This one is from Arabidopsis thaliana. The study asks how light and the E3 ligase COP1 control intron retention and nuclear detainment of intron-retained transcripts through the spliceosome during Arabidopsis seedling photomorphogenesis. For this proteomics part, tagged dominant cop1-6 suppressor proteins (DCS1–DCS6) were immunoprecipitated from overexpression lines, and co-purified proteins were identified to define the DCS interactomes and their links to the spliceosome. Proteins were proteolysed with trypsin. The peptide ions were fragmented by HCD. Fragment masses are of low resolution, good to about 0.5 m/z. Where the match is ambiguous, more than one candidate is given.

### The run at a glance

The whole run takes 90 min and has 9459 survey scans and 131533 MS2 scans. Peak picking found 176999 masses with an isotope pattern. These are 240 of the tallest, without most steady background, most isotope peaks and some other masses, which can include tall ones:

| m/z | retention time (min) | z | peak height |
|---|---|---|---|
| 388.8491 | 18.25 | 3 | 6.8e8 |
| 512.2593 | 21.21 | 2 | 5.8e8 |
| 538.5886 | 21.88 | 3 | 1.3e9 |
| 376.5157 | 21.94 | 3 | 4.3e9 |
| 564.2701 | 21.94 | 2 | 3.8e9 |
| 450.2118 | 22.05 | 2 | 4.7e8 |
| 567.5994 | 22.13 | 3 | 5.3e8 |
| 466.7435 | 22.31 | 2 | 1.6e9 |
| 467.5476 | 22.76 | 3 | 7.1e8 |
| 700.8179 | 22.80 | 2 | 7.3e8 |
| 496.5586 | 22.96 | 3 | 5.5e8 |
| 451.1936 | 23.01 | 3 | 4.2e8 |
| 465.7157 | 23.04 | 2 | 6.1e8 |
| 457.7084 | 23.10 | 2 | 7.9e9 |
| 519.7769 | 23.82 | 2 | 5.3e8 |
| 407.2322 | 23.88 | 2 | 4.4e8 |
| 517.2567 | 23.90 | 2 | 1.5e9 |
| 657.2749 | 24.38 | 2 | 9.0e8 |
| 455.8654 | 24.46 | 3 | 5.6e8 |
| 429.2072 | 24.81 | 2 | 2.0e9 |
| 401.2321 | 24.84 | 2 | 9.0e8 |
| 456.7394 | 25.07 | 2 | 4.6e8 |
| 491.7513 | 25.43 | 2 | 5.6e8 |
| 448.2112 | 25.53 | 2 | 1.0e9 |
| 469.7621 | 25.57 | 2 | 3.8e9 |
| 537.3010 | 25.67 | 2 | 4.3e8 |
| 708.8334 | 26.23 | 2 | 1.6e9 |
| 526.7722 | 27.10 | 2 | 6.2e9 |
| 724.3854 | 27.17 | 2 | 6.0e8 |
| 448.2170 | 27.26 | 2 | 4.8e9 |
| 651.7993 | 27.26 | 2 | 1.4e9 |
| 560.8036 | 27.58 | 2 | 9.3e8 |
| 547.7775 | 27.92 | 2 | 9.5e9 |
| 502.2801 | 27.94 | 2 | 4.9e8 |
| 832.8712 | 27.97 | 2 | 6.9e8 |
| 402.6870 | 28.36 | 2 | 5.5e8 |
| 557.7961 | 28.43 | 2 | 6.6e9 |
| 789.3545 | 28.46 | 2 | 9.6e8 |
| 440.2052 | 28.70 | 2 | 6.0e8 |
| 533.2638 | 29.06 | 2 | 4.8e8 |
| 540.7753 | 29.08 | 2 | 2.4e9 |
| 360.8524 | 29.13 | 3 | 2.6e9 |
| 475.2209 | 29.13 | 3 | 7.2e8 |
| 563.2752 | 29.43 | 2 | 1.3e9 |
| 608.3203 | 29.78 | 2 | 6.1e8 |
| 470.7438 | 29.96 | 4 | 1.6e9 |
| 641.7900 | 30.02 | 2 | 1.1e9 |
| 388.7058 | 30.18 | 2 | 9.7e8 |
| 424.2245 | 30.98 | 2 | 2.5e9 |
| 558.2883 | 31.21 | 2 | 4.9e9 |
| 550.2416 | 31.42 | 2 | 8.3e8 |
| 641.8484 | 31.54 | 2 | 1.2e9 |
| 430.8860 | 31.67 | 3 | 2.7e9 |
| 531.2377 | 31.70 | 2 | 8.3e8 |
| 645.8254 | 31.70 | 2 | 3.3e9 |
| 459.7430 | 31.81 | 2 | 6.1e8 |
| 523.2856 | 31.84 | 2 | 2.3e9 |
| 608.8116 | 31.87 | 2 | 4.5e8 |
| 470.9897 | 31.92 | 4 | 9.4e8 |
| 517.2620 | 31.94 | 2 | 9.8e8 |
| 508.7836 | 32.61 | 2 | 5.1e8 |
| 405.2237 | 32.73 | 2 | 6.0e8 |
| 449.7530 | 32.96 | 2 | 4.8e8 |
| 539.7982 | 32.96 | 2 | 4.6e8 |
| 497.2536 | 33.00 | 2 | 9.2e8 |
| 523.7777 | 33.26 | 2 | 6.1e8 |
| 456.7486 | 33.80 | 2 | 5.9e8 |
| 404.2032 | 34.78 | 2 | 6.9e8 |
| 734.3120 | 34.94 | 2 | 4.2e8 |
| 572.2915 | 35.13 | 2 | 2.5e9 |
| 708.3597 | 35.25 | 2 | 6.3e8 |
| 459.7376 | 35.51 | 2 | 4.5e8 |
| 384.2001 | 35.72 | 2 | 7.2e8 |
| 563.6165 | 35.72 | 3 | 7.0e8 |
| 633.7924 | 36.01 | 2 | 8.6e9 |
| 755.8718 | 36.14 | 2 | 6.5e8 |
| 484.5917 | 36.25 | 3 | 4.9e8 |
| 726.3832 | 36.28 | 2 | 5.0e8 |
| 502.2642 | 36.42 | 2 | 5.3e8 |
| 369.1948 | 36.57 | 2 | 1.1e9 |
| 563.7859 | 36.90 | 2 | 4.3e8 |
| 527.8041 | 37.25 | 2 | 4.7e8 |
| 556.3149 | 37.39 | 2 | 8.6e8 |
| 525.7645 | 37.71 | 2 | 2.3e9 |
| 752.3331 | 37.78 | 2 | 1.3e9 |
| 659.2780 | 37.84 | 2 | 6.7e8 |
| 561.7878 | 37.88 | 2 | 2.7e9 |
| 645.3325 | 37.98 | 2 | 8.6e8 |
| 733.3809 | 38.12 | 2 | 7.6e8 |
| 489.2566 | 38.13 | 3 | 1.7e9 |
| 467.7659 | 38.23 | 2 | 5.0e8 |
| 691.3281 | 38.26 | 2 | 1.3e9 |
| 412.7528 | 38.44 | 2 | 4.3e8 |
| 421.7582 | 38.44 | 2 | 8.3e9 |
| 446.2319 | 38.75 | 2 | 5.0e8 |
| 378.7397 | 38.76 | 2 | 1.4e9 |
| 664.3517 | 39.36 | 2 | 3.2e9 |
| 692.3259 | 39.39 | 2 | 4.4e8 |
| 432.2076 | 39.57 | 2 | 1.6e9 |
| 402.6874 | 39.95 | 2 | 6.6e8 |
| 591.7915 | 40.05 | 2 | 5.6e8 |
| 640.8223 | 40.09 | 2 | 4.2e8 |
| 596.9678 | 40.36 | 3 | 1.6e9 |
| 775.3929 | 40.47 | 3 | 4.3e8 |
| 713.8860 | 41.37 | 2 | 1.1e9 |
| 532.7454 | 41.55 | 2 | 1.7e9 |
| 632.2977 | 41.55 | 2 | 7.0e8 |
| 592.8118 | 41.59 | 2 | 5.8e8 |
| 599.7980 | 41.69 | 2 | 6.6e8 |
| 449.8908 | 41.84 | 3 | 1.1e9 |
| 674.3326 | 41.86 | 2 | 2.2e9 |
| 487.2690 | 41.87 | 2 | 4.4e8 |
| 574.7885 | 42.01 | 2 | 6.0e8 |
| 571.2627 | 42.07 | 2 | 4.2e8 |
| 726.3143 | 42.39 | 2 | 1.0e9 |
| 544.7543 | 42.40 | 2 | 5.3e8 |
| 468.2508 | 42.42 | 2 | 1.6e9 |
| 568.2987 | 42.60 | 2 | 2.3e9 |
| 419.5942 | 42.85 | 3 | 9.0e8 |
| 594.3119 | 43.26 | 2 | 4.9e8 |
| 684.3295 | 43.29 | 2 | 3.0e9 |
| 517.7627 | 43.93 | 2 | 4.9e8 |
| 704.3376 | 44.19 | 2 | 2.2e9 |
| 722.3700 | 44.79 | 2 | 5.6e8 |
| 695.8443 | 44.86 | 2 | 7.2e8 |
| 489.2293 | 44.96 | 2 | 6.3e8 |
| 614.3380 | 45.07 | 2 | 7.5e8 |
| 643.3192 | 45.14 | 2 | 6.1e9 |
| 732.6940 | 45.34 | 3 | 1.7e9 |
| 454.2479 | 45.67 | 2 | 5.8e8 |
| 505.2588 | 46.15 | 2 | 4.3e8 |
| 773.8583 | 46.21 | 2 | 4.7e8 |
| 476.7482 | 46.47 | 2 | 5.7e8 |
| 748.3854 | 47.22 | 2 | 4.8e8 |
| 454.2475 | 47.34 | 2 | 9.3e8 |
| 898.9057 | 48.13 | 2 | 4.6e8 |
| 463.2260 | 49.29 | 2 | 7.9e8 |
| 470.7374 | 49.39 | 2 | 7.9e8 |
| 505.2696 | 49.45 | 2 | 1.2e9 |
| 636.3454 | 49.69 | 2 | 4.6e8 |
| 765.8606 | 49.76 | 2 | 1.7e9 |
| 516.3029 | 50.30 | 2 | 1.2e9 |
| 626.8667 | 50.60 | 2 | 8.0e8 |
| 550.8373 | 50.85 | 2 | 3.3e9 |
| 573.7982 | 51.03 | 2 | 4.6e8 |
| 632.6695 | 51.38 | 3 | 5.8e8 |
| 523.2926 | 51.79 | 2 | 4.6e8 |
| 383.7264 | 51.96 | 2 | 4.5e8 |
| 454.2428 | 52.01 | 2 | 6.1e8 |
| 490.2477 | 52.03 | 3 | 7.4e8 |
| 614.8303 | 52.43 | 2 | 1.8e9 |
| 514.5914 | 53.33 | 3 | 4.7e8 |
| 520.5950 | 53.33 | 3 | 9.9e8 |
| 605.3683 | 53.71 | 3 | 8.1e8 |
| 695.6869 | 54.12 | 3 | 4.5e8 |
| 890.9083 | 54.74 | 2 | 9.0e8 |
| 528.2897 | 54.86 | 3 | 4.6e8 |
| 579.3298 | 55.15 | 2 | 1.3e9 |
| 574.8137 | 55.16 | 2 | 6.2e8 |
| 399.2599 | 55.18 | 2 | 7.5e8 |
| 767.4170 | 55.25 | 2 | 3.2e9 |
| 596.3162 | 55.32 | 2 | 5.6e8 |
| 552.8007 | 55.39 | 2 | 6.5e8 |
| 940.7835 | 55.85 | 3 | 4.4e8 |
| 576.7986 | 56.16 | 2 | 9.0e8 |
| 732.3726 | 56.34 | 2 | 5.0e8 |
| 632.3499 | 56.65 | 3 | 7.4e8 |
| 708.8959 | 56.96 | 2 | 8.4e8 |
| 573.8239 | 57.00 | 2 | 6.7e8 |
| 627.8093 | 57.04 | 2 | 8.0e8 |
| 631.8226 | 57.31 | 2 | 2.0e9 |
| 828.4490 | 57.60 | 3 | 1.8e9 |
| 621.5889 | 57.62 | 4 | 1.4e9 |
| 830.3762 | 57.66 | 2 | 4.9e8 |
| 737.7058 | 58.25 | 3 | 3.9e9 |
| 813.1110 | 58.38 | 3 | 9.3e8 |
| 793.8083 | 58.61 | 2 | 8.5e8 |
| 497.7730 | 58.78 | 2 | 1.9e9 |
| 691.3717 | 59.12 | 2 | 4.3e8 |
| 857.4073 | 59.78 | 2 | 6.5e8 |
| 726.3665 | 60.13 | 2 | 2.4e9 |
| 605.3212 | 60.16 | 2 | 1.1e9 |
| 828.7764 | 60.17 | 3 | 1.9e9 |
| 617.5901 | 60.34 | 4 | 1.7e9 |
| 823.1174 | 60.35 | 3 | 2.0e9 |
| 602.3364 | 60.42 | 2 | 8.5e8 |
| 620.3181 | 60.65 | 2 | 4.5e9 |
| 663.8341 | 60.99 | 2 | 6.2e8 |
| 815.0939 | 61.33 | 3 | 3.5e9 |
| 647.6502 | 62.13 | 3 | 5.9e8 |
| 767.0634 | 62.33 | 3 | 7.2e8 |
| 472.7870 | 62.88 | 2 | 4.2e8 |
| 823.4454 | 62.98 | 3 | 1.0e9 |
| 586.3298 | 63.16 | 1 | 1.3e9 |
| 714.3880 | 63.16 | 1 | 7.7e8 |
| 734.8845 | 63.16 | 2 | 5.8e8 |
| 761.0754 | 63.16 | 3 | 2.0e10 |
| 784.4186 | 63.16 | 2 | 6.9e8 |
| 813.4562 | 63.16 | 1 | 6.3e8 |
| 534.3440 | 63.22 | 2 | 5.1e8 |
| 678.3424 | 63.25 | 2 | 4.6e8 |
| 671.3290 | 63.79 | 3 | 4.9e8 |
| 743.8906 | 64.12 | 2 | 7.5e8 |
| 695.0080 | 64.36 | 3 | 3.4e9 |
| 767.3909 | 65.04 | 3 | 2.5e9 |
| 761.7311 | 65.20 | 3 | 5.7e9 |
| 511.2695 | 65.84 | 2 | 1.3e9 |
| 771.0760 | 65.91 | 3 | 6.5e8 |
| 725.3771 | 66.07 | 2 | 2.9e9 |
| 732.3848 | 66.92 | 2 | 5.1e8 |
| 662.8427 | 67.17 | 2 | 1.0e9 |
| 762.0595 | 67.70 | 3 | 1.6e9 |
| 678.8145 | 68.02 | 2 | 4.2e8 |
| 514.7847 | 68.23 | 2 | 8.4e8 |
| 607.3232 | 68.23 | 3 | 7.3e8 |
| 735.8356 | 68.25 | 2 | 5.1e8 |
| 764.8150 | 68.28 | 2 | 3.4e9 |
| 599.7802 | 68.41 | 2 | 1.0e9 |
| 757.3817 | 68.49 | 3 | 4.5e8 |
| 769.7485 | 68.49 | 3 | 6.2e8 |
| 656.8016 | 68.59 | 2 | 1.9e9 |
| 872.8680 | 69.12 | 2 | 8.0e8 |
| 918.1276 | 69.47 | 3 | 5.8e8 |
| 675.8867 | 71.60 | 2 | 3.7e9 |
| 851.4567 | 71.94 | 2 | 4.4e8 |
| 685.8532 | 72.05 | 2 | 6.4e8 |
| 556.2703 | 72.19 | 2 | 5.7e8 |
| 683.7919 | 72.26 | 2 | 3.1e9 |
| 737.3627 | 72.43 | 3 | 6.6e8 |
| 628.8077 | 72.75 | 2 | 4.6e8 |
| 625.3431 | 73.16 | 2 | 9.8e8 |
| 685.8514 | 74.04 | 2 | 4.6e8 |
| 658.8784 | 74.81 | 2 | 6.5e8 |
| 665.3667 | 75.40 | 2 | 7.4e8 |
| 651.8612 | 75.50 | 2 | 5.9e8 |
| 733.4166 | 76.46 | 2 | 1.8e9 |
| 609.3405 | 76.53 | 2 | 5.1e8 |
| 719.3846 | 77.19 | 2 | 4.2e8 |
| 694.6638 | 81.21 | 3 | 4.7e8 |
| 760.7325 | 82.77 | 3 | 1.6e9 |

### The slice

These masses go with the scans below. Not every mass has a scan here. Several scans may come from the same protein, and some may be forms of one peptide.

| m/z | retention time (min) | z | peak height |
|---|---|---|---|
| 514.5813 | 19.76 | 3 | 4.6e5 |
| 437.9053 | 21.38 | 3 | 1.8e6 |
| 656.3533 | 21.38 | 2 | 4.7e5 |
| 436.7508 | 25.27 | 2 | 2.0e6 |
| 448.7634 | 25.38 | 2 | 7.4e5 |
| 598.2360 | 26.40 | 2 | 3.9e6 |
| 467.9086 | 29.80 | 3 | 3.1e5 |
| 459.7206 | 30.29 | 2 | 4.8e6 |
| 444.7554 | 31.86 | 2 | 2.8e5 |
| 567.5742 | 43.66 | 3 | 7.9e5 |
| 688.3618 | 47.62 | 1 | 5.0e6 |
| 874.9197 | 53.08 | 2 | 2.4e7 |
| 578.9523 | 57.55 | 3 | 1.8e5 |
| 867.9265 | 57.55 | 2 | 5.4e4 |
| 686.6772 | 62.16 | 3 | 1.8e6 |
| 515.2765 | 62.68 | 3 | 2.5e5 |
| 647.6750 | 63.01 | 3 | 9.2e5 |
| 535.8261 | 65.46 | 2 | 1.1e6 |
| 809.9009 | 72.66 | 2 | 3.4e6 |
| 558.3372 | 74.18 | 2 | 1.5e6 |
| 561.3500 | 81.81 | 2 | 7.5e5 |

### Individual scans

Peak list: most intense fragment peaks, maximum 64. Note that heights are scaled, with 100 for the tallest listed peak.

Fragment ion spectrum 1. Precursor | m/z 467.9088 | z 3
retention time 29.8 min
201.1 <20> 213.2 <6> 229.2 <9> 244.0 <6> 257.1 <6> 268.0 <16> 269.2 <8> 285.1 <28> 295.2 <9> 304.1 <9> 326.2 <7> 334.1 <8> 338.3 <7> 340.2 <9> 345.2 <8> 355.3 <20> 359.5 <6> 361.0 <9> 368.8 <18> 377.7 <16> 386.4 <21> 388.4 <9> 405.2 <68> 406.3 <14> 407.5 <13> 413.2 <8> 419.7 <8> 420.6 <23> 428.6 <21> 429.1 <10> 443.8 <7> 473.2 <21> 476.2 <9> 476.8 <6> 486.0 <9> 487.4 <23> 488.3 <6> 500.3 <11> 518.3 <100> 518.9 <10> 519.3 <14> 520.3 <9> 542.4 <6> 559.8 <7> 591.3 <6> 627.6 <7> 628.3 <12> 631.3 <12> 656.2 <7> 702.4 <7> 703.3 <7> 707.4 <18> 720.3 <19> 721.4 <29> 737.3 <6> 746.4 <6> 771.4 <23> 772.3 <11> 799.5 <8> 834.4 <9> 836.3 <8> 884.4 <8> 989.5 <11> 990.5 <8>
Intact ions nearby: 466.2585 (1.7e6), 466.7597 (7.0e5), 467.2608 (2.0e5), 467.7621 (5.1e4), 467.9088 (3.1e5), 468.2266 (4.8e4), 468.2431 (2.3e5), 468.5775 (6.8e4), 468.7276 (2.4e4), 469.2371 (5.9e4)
Fragment matches: 304.1 y2 +ER | 405.2 y3 +T | 518.3 y4 +L | 631.3 y5 +L | 746.4 y6 +D | 989.5 y8 +EN | 285.1 b2 +FH | 413.2 b3 +K | 542.4 b4 +E | 656.2 b5 +N | 771.4 b6 +D | 386.4 b6^2 | 884.4 b7 +L | 500.3 y4-H2O | 257.1 a2 | 406.3 y3+i | 772.3 b6+i | 990.5 y8+i
Suggested sequence: FHKENDLLTER (confidence 99%)

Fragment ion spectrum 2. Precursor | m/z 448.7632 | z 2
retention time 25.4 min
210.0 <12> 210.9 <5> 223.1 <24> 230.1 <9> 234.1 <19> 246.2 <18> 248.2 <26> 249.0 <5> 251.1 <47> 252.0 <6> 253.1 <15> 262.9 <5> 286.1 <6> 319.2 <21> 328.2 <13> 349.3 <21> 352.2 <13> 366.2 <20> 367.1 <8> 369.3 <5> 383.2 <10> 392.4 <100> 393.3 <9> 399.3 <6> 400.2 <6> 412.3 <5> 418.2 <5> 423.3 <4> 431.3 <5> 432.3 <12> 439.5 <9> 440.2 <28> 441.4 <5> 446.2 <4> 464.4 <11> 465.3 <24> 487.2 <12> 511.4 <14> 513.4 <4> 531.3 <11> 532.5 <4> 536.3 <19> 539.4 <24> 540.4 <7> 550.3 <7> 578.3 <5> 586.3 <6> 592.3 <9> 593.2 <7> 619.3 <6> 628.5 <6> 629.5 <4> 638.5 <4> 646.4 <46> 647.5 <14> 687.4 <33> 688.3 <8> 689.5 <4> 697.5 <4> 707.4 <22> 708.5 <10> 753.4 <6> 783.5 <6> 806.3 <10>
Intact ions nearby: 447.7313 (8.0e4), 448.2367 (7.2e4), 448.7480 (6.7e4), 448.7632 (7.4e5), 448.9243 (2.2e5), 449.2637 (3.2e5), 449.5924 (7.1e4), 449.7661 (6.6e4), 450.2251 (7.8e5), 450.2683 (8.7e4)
Fragment matches: 248.2 y2 +TK | 319.2 y3 +A | 432.3 y4 +I | 531.3 y5 +V | 646.4 y6 +D | 783.5 y7 +H | 392.4 y7^2 | 251.1 b2 +LH | 366.2 b3 +D | 465.3 b4 +V | 578.3 b5 +I | 230.1 y2-H2O | 513.4 y5-H2O | 223.1 a2 | 550.3 a5 | 532.5 y5+i | 647.5 y6+i
Suggested sequence: LHDVIATK (confidence 99%)

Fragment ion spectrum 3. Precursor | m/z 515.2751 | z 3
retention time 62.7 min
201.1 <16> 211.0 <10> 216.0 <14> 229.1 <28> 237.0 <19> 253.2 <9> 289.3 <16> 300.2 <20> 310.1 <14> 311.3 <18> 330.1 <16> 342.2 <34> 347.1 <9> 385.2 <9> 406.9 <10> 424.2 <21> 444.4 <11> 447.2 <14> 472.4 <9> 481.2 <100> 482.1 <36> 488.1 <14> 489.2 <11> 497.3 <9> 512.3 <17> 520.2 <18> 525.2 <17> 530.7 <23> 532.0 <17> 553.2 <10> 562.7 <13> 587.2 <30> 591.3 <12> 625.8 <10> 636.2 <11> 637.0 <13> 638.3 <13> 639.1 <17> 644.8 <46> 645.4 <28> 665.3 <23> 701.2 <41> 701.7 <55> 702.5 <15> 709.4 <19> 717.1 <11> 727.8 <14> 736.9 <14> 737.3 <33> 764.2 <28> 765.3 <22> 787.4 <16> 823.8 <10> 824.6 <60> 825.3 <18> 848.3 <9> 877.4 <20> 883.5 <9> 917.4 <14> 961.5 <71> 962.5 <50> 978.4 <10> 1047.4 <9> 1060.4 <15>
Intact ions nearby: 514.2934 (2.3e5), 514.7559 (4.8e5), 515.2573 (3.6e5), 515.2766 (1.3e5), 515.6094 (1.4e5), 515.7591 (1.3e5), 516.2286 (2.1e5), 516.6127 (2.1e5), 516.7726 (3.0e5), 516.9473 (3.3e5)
Fragment matches: 310.1 y2 +YK | 424.2 y3 +N | 525.2 y4 +T | 638.3 y5 +L | 709.4 y6 +A | 824.6 y7 +D | 961.5 y8 +H | 481.2 y8^2 | 1060.4 y9 +V | 530.7 y9^2 | 587.2 y10^2 +L | 644.8 y11^2 +D | 701.7 y12^2 +L | 737.3 y13^2 +A | 962.5 y8+i
Suggested sequence: AALDLVHDALTNYK (confidence 99%)

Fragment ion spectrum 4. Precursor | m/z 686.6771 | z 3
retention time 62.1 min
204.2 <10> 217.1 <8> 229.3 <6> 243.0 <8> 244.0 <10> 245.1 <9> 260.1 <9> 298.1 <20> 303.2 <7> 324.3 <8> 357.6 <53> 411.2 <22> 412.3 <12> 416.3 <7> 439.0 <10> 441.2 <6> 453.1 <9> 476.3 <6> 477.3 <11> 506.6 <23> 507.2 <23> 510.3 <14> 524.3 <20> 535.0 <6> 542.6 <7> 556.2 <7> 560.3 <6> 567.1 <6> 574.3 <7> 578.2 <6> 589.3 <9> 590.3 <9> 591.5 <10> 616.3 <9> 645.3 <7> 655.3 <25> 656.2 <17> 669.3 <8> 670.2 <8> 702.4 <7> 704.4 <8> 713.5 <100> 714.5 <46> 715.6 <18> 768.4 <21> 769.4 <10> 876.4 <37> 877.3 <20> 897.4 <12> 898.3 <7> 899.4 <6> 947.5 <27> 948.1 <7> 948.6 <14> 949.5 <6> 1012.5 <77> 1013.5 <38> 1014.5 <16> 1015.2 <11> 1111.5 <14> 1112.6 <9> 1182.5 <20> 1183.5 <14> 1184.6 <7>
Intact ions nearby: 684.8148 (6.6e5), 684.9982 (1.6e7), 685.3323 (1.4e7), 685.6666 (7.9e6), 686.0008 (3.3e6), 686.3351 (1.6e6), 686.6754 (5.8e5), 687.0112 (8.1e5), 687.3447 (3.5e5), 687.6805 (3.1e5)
Fragment matches: 204.2 y2 +GK | 303.2 y3 +V | 416.3 y4 +I | 616.3 y6 +AE | 713.5 y7 +P | 357.6 y7^2 | 876.4 y8 +Y | 439.0 y8^2 | 947.5 y9 +A | 702.4 y13^2 | 324.3 b3 +SVH | 453.1 b4 +E | 655.3 b6 +AM | 768.4 b7 +L | 897.4 b8 +E | 1012.5 b9 +D | 506.6 b9^2 | 1111.5 b10 +V | 556.2 b10^2 | 1182.5 b11 +A | 714.5 y7+i | 769.4 b7+i | 877.3 y8+i | 898.3 b8+i | 1013.5 b9+i | 1112.6 b10+i | 1183.5 b11+i
Suggested sequence: SVHEAMLEDVAYPAEIVGK (confidence 99%)

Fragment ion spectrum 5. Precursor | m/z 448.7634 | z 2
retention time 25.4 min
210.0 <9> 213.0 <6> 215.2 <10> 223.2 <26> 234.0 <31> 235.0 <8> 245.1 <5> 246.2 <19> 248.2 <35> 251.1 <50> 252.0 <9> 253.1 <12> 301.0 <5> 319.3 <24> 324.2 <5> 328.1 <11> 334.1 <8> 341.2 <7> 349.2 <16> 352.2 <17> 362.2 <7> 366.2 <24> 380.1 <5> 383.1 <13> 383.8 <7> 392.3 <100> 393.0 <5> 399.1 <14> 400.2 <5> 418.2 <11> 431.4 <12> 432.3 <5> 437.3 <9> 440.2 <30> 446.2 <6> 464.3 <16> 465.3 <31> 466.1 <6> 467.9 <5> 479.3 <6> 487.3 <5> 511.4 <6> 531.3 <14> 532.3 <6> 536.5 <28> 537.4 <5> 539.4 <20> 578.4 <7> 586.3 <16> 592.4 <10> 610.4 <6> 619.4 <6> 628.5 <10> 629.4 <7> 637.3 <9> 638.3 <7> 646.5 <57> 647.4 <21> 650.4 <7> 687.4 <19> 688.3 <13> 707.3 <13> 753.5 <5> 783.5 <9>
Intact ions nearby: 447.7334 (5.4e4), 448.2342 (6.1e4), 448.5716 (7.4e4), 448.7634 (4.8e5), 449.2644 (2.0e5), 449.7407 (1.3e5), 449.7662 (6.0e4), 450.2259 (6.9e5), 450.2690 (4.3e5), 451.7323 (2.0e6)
The same precursor as scan 2 and at about the same time. Recurring here: scan 2's b4, b5, y2, y3, y5, y6, y7 and y7^2.
Fragment matches: 248.2 y2 +TK | 319.3 y3 +A | 531.3 y5 +VI | 646.5 y6 +D | 783.5 y7 +H | 392.3 y7^2 | 251.1 b2 +LH | 366.2 b3 +D | 465.3 b4 +V | 578.4 b5 +I | 223.2 a2 | 437.3 a4 | 440.2 precursor-H2O^2 | 532.3 y5+i | 647.4 y6+i
Suggested sequence: LHDVIATK (confidence 99%)

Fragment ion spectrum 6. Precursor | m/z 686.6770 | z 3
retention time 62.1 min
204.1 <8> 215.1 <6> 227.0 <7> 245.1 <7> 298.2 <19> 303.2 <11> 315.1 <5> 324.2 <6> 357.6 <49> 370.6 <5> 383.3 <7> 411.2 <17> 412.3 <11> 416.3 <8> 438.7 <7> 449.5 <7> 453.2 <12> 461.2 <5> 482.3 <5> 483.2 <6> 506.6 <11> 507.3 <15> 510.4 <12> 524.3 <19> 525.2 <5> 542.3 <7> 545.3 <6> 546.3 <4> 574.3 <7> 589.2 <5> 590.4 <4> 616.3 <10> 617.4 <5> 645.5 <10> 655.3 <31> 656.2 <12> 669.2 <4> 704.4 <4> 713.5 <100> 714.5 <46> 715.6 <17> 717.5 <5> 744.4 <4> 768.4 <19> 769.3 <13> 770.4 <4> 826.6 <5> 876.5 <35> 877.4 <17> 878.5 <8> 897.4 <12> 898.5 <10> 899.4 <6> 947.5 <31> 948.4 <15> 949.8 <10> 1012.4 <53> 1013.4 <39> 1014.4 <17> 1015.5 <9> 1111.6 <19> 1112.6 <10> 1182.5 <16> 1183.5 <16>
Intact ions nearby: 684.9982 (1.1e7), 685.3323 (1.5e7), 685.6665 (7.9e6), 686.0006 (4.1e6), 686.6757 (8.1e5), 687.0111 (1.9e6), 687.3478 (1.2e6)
The same precursor as scan 4 and at about the same time. The peaks in common include that scan's y3, y4, y6, y7, y7^2, y8, y8^2 and y9.
Fragment matches: 204.1 y2 +GK | 303.2 y3 +V | 416.3 y4 +I | 545.3 y5 +E | 616.3 y6 +A | 713.5 y7 +P | 357.6 y7^2 | 876.5 y8 +Y | 438.7 y8^2 | 947.5 y9 +A | 324.2 b3 +SVH | 453.2 b4 +E | 227.0 b4^2 | 655.3 b6 +AM | 768.4 b7 +L | 897.4 b8 +E | 1012.4 b9 +D | 506.6 b9^2 | 1111.6 b10 +V | 1182.5 b11 +A | 617.4 y6+i | 656.2 b6+i | 714.5 y7+i | 877.4 y8+i | 948.4 y9+i | 1013.4 b9+i | 1112.6 b10+i
Suggested sequence: SVHEAMLEDVAYPAEIVGK (confidence 99%)

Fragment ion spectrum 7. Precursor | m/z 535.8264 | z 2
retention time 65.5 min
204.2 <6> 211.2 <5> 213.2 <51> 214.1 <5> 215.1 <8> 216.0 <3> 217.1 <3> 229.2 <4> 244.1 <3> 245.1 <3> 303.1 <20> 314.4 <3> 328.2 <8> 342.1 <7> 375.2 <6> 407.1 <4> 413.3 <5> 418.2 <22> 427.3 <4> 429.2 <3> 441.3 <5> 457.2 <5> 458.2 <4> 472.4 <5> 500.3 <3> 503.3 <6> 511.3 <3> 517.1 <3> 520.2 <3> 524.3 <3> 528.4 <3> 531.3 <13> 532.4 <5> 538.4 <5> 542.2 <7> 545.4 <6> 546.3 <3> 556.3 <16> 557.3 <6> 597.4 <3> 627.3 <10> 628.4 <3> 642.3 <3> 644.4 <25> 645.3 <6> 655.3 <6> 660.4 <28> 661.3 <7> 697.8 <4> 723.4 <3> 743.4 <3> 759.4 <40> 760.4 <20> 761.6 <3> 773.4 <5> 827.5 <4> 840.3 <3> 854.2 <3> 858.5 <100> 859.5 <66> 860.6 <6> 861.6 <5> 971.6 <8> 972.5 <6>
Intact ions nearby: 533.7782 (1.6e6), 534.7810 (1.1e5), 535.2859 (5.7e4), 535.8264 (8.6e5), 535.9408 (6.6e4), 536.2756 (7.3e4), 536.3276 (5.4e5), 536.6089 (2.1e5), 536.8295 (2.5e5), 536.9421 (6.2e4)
Fragment matches: 204.2 y2 +GK | 303.1 y3 +V | 418.2 y4 +D | 531.3 y5 +L | 644.4 y6 +L | 759.4 y7 +D | 858.5 y8 +V | 971.6 y9 +I | 213.2 b2 +VI | 427.3 b4 +VD | 627.3 y6-NH3 | 532.4 y5+i | 628.4 y6-NH3+i | 645.3 y6+i | 760.4 y7+i | 859.5 y8+i | 972.5 y9+i
Suggested sequence: VIVDLLDVGK (confidence 99%)

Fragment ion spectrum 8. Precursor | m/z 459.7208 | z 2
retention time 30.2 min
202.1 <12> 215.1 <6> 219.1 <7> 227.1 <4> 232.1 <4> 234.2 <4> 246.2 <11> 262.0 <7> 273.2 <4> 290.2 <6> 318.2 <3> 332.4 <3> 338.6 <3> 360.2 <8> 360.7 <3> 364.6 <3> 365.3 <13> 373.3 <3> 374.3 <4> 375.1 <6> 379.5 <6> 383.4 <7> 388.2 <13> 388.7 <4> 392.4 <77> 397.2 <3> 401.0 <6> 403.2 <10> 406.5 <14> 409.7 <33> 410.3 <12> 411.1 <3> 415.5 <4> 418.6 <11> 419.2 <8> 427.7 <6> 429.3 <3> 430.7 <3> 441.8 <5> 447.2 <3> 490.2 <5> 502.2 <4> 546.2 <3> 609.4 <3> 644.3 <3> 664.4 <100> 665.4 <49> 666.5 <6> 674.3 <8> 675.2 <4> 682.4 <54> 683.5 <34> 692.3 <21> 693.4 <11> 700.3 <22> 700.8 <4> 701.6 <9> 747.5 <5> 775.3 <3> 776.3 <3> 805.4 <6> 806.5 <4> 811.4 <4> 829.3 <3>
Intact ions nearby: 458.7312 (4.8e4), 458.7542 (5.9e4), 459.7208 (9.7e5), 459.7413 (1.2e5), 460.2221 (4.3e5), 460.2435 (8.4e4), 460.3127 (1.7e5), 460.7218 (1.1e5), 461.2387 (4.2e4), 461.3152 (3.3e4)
Fragment matches: 219.1 y2 +EA | 290.2 y3 +A | 403.2 y4 +I | 246.2 b2 +MN | 360.2 b3 +N | 700.3 b7 | 829.3 b8 +E | 682.4 b7-H2O | 811.4 b8-H2O
Suggested sequence: MNNGVIAEA (confidence 98%)

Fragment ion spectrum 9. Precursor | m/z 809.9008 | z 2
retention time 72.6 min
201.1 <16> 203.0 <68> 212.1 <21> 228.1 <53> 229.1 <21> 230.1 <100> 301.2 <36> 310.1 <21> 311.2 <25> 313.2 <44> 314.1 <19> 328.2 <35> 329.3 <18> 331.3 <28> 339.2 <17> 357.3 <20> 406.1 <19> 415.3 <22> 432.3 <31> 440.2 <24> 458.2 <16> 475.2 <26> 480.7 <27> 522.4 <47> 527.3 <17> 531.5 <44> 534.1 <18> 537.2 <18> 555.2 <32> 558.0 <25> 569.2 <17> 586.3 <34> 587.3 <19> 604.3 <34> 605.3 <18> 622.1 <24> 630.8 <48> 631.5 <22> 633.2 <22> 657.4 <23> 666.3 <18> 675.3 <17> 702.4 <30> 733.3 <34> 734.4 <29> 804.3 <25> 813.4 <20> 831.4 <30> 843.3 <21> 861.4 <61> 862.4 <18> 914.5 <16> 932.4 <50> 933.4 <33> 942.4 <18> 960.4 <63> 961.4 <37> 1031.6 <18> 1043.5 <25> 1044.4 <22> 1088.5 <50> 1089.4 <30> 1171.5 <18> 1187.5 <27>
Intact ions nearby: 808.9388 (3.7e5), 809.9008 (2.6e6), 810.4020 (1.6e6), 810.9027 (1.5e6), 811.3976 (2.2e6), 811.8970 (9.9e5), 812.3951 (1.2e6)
Fragment matches: 203.0 y2 +AL | 331.3 y3 +Q | 432.3 y4 +T | 228.1 b3 +GVA | 555.2 b6 +PTE | 702.4 b7 +F | 831.4 b8 +E | 960.4 b9 +E | 1088.5 b10 +Q | 1187.5 b11 +V | 313.2 y3-H2O | 415.3 y4-NH3 | 537.2 b6-H2O | 813.4 b8-H2O | 942.4 b9-H2O | 527.3 a6 | 961.4 b9+i | 1089.4 b10+i
Suggested sequence: GVAPTEFEEQVTQAL (confidence 98%)

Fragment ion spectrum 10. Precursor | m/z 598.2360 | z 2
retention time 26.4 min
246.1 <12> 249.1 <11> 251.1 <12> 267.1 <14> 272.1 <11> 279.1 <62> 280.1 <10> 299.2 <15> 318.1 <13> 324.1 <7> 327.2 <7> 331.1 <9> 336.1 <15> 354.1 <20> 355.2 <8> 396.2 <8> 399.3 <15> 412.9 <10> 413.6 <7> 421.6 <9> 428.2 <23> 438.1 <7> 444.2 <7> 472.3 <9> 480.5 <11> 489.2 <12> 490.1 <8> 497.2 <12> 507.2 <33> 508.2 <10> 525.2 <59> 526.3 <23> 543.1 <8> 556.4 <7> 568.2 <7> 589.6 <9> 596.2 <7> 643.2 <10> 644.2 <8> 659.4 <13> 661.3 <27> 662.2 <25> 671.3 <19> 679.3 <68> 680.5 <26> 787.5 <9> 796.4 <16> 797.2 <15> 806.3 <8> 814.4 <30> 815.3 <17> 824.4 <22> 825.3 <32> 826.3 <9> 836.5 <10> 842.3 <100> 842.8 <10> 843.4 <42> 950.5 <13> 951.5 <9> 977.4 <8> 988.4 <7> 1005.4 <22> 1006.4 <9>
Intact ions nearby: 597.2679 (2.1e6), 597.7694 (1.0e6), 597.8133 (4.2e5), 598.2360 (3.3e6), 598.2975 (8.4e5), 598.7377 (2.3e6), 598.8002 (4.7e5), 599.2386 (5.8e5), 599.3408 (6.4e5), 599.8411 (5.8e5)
Fragment matches: 354.1 y3 +YDG | 671.3 y6 +PGY | 267.1 b2 +EH | 324.1 b3 +G | 438.1 b4 +N | 525.2 b5 +S | 679.3 b7 +PG | 842.3 b8 +Y | 1005.4 b9 +Y | 336.1 y3-H2O | 249.1 b2-H2O | 507.2 b5-H2O | 661.3 b7-H2O | 824.4 b8-H2O | 825.3 b8-NH3 | 988.4 b9-NH3 | 497.2 a5 | 977.4 a9 | 508.2 b5-H2O+i | 526.3 b5+i | 680.5 b7+i | 826.3 b8-NH3+i | 1006.4 b9+i
Suggested sequence: EHGNSPGYYDG (confidence 99%)

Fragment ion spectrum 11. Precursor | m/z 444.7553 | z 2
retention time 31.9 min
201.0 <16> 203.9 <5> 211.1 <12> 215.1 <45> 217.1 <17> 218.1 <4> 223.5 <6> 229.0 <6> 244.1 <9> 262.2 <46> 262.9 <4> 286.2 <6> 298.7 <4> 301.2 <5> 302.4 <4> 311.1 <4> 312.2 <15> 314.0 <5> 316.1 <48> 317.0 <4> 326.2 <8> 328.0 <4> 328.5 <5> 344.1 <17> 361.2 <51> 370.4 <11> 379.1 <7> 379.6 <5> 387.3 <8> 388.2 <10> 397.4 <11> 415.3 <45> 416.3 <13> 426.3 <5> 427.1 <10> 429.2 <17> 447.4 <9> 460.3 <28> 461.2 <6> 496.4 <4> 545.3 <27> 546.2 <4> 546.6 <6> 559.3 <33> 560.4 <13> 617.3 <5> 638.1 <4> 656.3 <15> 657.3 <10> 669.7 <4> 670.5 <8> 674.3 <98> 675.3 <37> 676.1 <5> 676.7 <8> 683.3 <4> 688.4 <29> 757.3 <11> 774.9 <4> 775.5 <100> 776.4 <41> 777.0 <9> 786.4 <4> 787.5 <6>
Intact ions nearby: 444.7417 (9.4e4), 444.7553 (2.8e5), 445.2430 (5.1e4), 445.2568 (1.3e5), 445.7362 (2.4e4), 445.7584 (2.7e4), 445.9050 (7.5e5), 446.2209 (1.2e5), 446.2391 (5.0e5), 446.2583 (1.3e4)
Fragment matches: 262.2 y2 +DK | 361.2 y3 +V | 460.3 y4 +V | 559.3 y5 +V | 688.4 y6 +E | 775.5 y7 +S | 388.2 y7^2 | 201.0 b2 +IS | 429.2 b4 +EV | 244.1 y2-H2O | 312.2 b3-H2O | 461.2 y4+i | 560.4 y5+i | 776.4 y7+i
Suggested sequence: ISEVVVDK (confidence 99%)

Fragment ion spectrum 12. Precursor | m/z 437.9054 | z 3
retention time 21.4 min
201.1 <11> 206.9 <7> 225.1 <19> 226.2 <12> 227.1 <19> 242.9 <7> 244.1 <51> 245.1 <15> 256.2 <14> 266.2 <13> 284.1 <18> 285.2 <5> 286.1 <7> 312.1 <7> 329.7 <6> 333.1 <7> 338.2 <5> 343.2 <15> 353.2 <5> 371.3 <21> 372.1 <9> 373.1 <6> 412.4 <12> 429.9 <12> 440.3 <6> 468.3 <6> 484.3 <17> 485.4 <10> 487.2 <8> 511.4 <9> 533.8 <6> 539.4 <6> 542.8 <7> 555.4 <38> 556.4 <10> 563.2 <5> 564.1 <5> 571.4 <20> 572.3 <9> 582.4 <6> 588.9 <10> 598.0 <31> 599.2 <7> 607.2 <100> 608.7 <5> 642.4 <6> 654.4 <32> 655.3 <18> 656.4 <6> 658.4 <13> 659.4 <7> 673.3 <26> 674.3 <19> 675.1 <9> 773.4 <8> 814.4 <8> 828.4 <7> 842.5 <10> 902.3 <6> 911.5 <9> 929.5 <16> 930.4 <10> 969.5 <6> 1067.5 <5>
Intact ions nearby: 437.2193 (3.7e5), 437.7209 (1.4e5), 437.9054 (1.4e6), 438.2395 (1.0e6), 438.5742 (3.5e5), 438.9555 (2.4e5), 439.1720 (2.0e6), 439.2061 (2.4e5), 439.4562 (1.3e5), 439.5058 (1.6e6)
Fragment matches: 284.1 y2 +HK | 371.3 y3 +S | 484.3 y4 +L | 571.4 y5 +S | 658.4 y6 +S | 329.7 y6^2 | 773.4 y7 +D | 969.5 y9 +PV | 607.2 y11^2 +SR | 343.2 b3 +VSR | 440.3 b4 +P | 539.4 b5 +V | 654.4 b6 +D | 828.4 b8 +SS | 266.2 y2-H2O | 353.2 y3-H2O | 598.0 y11-H2O^2 | 511.4 a5 | 572.3 y5+i | 655.3 b6+i | 659.4 y6+i
Suggested sequence: VSRPVDSSLSHK (confidence 99%)

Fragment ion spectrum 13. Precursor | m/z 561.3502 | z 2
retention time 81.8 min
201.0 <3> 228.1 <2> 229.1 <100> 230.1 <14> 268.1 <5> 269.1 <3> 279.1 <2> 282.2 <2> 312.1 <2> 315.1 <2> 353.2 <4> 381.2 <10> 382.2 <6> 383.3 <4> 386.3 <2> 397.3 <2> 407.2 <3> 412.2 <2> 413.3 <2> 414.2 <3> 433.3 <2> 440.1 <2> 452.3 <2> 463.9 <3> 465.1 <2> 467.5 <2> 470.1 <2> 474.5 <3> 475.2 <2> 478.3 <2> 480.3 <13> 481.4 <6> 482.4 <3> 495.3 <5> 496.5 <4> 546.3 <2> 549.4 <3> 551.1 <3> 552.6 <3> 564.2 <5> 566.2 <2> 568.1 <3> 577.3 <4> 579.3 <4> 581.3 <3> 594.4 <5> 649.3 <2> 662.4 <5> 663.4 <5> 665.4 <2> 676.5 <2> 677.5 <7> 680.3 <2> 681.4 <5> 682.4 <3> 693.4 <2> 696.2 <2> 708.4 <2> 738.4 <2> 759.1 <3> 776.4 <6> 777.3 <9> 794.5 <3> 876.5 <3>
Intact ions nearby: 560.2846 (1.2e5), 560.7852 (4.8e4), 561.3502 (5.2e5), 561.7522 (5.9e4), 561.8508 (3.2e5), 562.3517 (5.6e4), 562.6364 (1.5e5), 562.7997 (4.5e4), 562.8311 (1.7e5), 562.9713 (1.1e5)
Fragment matches: 229.1 y2 +PL | 201.0 b2 +VT | 414.2 b4 +VN | 681.4 b7 +PGL | 794.5 b8 +L | 282.2 b3-H2O | 397.3 b4-NH3 | 776.4 b8-H2O | 777.3 b8-NH3 | 876.5 b9-NH3 | 386.3 a4 | 682.4 b7+i
Suggested sequence: VTVNPGLLVPL (confidence 99%)

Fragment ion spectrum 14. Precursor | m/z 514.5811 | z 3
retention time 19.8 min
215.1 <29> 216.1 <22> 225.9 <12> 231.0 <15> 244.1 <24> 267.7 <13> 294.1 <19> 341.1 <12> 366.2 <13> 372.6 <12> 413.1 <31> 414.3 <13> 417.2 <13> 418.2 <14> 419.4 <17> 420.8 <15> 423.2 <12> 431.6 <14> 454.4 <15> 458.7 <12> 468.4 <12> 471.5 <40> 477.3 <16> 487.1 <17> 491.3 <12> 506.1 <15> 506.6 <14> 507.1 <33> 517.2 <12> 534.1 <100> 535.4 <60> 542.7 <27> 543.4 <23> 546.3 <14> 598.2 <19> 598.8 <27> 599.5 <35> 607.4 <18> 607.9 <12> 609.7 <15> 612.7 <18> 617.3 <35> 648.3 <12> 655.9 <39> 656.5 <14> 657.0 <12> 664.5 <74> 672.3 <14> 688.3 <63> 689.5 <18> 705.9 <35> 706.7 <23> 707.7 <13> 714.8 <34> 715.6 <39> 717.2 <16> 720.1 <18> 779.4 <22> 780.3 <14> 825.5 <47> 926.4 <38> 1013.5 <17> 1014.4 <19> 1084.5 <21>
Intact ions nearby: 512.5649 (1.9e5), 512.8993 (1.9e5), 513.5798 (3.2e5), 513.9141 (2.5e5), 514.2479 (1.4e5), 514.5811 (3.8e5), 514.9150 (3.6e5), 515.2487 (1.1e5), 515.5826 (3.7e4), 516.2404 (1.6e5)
Fragment matches: 418.2 y3 +NER | 546.3 y4 +Q | 617.3 y5 +A | 688.3 y6 +A | 825.5 y7 +H | 413.1 y7^2 | 926.4 y8 +T | 1013.5 y9 +S | 507.1 y9^2 | 1084.5 y10 +A | 542.7 y10^2 | 607.4 y11^2 +E | 664.5 y12^2 +N | 714.8 y13^2 +T | 215.1 b2 +LT | 717.2 b7 | 454.4 b9-H2O^2 | 689.5 y6+i
Suggested sequence: LTNEASTHAAQNER (confidence 99%)

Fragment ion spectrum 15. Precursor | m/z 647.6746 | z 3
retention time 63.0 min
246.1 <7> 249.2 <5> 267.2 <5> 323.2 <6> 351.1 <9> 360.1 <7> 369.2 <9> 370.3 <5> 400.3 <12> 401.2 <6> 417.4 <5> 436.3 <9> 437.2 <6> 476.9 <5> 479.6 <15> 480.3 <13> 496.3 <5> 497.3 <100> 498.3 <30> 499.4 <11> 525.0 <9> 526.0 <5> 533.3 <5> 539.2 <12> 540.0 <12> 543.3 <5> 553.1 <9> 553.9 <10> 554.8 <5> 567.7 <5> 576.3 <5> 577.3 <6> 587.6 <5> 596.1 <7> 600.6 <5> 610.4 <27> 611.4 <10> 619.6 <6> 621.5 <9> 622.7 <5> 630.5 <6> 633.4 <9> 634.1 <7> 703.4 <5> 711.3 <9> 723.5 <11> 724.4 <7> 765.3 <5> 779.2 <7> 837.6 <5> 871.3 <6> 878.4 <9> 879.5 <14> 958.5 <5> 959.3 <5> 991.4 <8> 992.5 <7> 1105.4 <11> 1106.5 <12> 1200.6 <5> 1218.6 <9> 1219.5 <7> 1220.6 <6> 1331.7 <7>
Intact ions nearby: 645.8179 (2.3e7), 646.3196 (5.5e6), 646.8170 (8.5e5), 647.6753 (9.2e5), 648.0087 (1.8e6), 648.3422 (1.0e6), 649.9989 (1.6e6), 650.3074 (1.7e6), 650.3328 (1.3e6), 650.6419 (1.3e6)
Fragment matches: 246.1 y2 +VK | 400.3 y4 +PG | 497.3 y5 +P | 249.2 y5^2 | 610.4 y6 +I | 723.5 y7 +L | 600.6 y11^2 | 879.5 y15^2 | 958.5 b8 | 479.6 b8^2 | 1105.4 b9 +F | 553.1 b9^2 | 1218.6 b10 +L | 1331.7 b11 +L | 1200.6 b10-H2O | 577.3 a5 | 498.3 y5+i | 611.4 y6+i | 1219.5 b10+i
Suggested sequence: SPYQEHTDFLLIPPGVK (confidence 99%)

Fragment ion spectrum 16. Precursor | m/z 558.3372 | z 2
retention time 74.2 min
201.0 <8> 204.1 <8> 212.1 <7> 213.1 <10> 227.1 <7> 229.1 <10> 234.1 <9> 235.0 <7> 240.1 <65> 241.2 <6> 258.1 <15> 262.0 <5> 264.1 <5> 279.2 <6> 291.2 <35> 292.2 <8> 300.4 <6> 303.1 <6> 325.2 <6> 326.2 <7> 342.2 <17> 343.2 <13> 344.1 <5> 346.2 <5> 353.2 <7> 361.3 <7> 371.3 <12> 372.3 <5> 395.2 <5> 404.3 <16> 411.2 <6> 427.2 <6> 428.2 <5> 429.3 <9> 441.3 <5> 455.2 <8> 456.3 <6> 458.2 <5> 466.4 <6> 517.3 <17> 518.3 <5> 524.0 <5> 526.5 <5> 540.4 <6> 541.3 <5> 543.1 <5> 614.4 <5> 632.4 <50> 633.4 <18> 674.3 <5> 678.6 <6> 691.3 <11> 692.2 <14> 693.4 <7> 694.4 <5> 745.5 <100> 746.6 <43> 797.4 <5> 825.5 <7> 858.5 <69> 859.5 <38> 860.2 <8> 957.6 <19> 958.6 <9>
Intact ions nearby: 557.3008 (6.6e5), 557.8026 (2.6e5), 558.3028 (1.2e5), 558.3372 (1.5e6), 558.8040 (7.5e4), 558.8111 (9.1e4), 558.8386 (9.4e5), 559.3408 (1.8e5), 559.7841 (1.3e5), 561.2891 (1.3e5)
Fragment matches: 204.1 y2 +GK | 291.2 y3 +S | 404.3 y4 +L | 517.3 y5 +L | 632.4 y6 +D | 745.5 y7 +L | 858.5 y8 +L | 957.6 y9 +V | 258.1 b3 +GTV | 371.3 b4 +L | 825.5 b8 | 614.4 y6-H2O | 240.1 b3-H2O | 353.2 b4-H2O | 466.4 b5-H2O | 518.3 y5+i | 633.4 y6+i | 746.6 y7+i | 859.5 y8+i | 958.6 y9+i
Suggested sequence: GTVLLDLLSGK (confidence 50%); alternatively GTVLLDLISGK (confidence 50%)

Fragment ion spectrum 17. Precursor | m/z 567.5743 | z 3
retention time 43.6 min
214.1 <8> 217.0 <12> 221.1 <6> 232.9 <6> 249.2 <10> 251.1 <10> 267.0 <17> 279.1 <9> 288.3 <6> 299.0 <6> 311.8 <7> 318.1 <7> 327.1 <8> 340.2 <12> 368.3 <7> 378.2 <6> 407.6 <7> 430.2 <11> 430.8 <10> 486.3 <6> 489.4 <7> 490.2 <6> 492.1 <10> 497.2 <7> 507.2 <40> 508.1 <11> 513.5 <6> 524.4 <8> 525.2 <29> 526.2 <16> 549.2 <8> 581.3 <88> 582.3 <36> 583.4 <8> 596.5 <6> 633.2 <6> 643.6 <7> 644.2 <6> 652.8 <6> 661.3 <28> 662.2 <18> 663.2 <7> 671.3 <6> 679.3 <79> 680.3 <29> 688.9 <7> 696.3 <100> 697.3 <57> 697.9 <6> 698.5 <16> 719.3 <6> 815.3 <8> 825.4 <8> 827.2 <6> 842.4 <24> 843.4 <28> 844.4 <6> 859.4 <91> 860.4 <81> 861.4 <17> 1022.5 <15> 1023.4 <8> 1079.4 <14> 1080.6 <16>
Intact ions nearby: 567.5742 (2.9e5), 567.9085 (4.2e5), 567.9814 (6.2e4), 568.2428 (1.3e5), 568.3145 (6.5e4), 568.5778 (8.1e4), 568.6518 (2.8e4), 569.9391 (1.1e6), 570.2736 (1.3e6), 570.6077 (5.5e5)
Against scan 10, this peptide measures about 505.24 Da heavier. The peaks in common include that scan's b2, b5, b7 and b8. Moved by the same mass: that scan's y3 to 859.4 (y6 here).
Fragment matches: 368.3 y2 +YW | 524.4 y3 +R | 581.3 y4 +G | 696.3 y5 +D | 859.4 y6 +Y | 430.2 y6^2 | 1022.5 y7 +Y | 1079.4 y8 +G | 267.0 b2 +EH | 525.2 b5 +GNS | 311.8 b6^2 +P | 679.3 b7 +G | 340.2 b7^2 | 842.4 b8 +Y | 249.2 b2-H2O | 661.3 b7-H2O | 825.4 b8-NH3 | 497.2 a5 | 507.2 b5-H2O or y3-NH3 | 582.3 y4+i | 680.3 b7+i | 697.3 y5+i | 1023.4 y7+i
Suggested sequence: EHGNSPGYYDGRYW (confidence 99%)

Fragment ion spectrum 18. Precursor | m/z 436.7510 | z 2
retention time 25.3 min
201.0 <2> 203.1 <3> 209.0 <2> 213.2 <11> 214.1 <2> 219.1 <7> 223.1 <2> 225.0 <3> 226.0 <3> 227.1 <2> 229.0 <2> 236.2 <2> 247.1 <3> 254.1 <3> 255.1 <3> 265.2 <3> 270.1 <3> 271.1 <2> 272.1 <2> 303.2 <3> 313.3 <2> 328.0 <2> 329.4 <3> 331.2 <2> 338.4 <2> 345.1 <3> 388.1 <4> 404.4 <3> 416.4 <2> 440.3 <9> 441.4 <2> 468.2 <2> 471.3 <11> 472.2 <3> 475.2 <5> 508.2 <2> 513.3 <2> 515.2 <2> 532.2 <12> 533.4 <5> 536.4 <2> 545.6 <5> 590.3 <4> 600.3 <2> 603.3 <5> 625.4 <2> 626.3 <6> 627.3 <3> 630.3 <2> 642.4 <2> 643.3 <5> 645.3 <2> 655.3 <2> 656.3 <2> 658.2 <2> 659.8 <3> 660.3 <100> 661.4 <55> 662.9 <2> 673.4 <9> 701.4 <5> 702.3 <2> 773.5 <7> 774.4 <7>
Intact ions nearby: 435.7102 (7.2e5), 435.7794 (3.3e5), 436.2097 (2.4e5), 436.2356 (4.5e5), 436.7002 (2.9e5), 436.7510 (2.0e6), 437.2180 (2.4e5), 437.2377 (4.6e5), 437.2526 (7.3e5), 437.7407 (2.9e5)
Fragment matches: 331.2 y3 +GVR | 388.1 y4 +G | 475.2 y5 +S | 532.2 y6 +G | 603.3 y7 +A | 660.3 y8 +G | 773.5 y9 +I | 213.2 b2 +VI | 270.1 b3 +G | 515.2 y6-NH3 | 642.4 y8-H2O | 643.3 y8-NH3 | 661.4 y8+i
Suggested sequence: VIGAGSGGVR (confidence 99%)

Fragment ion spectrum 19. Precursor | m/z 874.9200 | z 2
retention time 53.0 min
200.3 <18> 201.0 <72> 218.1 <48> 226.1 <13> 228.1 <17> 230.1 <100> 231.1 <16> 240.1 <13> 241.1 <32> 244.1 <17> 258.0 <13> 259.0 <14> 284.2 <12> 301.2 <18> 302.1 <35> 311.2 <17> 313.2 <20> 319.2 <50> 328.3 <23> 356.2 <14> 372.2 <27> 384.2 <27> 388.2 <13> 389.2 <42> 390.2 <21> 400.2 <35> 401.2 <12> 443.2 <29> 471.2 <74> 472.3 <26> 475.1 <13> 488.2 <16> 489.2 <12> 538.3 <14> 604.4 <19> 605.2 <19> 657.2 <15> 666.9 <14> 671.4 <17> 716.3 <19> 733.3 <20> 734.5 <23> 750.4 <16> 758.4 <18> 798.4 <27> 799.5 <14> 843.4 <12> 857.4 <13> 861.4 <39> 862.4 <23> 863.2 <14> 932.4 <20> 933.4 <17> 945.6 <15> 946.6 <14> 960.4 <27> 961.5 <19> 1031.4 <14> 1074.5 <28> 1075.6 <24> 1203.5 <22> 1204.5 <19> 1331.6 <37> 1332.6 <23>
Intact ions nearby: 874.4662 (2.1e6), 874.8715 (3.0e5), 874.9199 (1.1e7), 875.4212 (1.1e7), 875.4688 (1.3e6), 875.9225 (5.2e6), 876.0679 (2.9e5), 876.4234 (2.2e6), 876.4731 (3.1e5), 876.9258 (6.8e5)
Fragment matches: 218.1 y2 +QA | 319.2 y3 +T | 244.1 b2 +DK | 301.2 b3 +G | 400.2 b4 +V | 471.2 b5 +A | 798.4 b8 +PTE | 945.6 b9 +F | 1074.5 b10 +E | 1203.5 b11 +E | 1331.6 b12 +Q | 302.1 y3-NH3 | 226.1 b2-H2O | 284.2 b3-NH3 | 372.2 a4 | 443.2 a5 | 472.3 b5+i | 799.5 b8+i | 1204.5 b11+i
Suggested sequence: DKGVAPTEFEEQVTQA (confidence 99%)

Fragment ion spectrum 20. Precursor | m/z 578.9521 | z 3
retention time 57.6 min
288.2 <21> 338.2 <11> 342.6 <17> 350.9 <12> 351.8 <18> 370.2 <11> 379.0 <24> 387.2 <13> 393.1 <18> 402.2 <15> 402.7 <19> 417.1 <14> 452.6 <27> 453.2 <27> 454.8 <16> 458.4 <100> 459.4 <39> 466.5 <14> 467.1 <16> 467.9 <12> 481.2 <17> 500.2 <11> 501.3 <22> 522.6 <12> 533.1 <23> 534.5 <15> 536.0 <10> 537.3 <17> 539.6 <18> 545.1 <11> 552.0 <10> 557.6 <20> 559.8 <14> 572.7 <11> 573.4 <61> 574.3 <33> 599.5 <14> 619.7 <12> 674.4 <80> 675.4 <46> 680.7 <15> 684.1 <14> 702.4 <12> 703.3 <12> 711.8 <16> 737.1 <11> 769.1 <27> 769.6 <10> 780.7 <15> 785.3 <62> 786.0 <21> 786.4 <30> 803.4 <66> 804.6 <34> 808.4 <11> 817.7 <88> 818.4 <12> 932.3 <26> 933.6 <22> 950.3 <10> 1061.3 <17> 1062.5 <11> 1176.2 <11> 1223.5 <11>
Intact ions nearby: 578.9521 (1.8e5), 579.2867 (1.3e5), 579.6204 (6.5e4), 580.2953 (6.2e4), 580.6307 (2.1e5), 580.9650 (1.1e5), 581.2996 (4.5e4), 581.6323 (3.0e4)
Fragment matches: 288.2 y2 +LR | 387.2 y3 +V | 458.4 y4 +A | 573.4 y5 +D | 674.4 y6 +T | 803.4 y7 +E | 402.7 y7^2 | 711.8 y11^2 | 769.1 y12^2 +D | 817.7 y13^2 +P | 785.3 b6 | 370.2 y3-NH3 | 453.2 b4-NH3 | 459.4 y4+i | 675.4 y6+i | 804.6 y7+i
Suggested sequence: TPDREWFETDAVLR (confidence 99%)

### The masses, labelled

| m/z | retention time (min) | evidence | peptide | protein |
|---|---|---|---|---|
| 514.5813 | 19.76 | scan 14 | LTNEASTHAAQNER | NPY1 |
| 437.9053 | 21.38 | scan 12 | VSRPVDSSLSHK | hypothetical protein (A0A178W3A8) |
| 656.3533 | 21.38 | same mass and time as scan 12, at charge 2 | VSRPVDSSLSHK | hypothetical protein (A0A178W3A8) |
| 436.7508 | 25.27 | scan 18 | VIGAGSGGVR | Glutathione reductase (A0A7G2EQ54) |
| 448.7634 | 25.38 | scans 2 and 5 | LHDVIATK | FPP4 |
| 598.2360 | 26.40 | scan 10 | EHGNSPGYYDG | RBCS-1A |
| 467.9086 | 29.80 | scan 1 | FHKENDLLTER | FPP4 |
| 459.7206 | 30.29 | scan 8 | MNNGVIAEA | NPY1 |
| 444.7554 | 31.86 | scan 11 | ISEVVVDK | RPS2D |
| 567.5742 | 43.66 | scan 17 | EHGNSPGYYDGRYW | RBCS-1A |
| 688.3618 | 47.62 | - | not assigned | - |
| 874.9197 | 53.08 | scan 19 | DKGVAPTEFEEQVTQA | RPS7B |
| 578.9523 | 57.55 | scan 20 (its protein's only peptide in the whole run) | TPDREWFETDAVLR | Serinc-domain containing serine and sphingolipid biosynthesis protein (Q9S9L9) (rests on one peptide) |
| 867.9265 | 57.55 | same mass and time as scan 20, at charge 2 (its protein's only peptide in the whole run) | TPDREWFETDAVLR | Serinc-domain containing serine and sphingolipid biosynthesis protein (Q9S9L9) (rests on one peptide) |
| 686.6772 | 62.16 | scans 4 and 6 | SVHEAMLEDVAYPAEIVGK | RPS7B |
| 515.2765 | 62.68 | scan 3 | AALDLVHDALTNYK | Glutathione reductase (A0A7G2EQ54) |
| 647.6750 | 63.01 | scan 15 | SPYQEHTDFLLIPPGVK | RPS2D |
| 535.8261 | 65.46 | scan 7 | VIVDLLDVGK | MFP2 |
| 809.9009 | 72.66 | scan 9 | GVAPTEFEEQVTQAL | RPS7B |
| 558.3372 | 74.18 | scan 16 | GTVLLDLLSGK (I or L uncertain) | BSK1 |
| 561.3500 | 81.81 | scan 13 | VTVNPGLLVPL | - |

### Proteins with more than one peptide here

- Scans 1, 2 and 5: 2 peptides of Filament-like plant protein 4 (FPP4, Q0WSY2). These scans cover residues 153-160 and 350-360 of its 982 residues.
- Scans 3 and 18: 2 peptides of Glutathione reductase (AT9943_LOCUS11917, A0A7G2EQ54). These scans cover residues 406-419 and 986-995 of its 1445 residues.
- Scans 4, 6, 9 and 19: 3 peptides of Small ribosomal subunit protein eS7y (RPS7B, Q9M885). These scans cover residues 11-27 and 121-139 of its 191 residues.
- Scans 8 and 14: 2 peptides of Phototropic-responsive NPH3 family protein NPY1 (NPY1, Q8H1D3). These scans cover residues 237-245 and 439-452 of its 571 residues.
- Scans 10 and 17: 2 peptides of Ribulose bisphosphate carboxylase small subunit 1A, chloroplastic (RBCS-1A, P10795). These scans cover residues 109-122 of its 180 residues.
- Scans 11 and 15: 2 peptides of Small ribosomal subunit protein uS5w (RPS2D, Q9SCM3). These scans cover residues 249-273 of its 276 residues.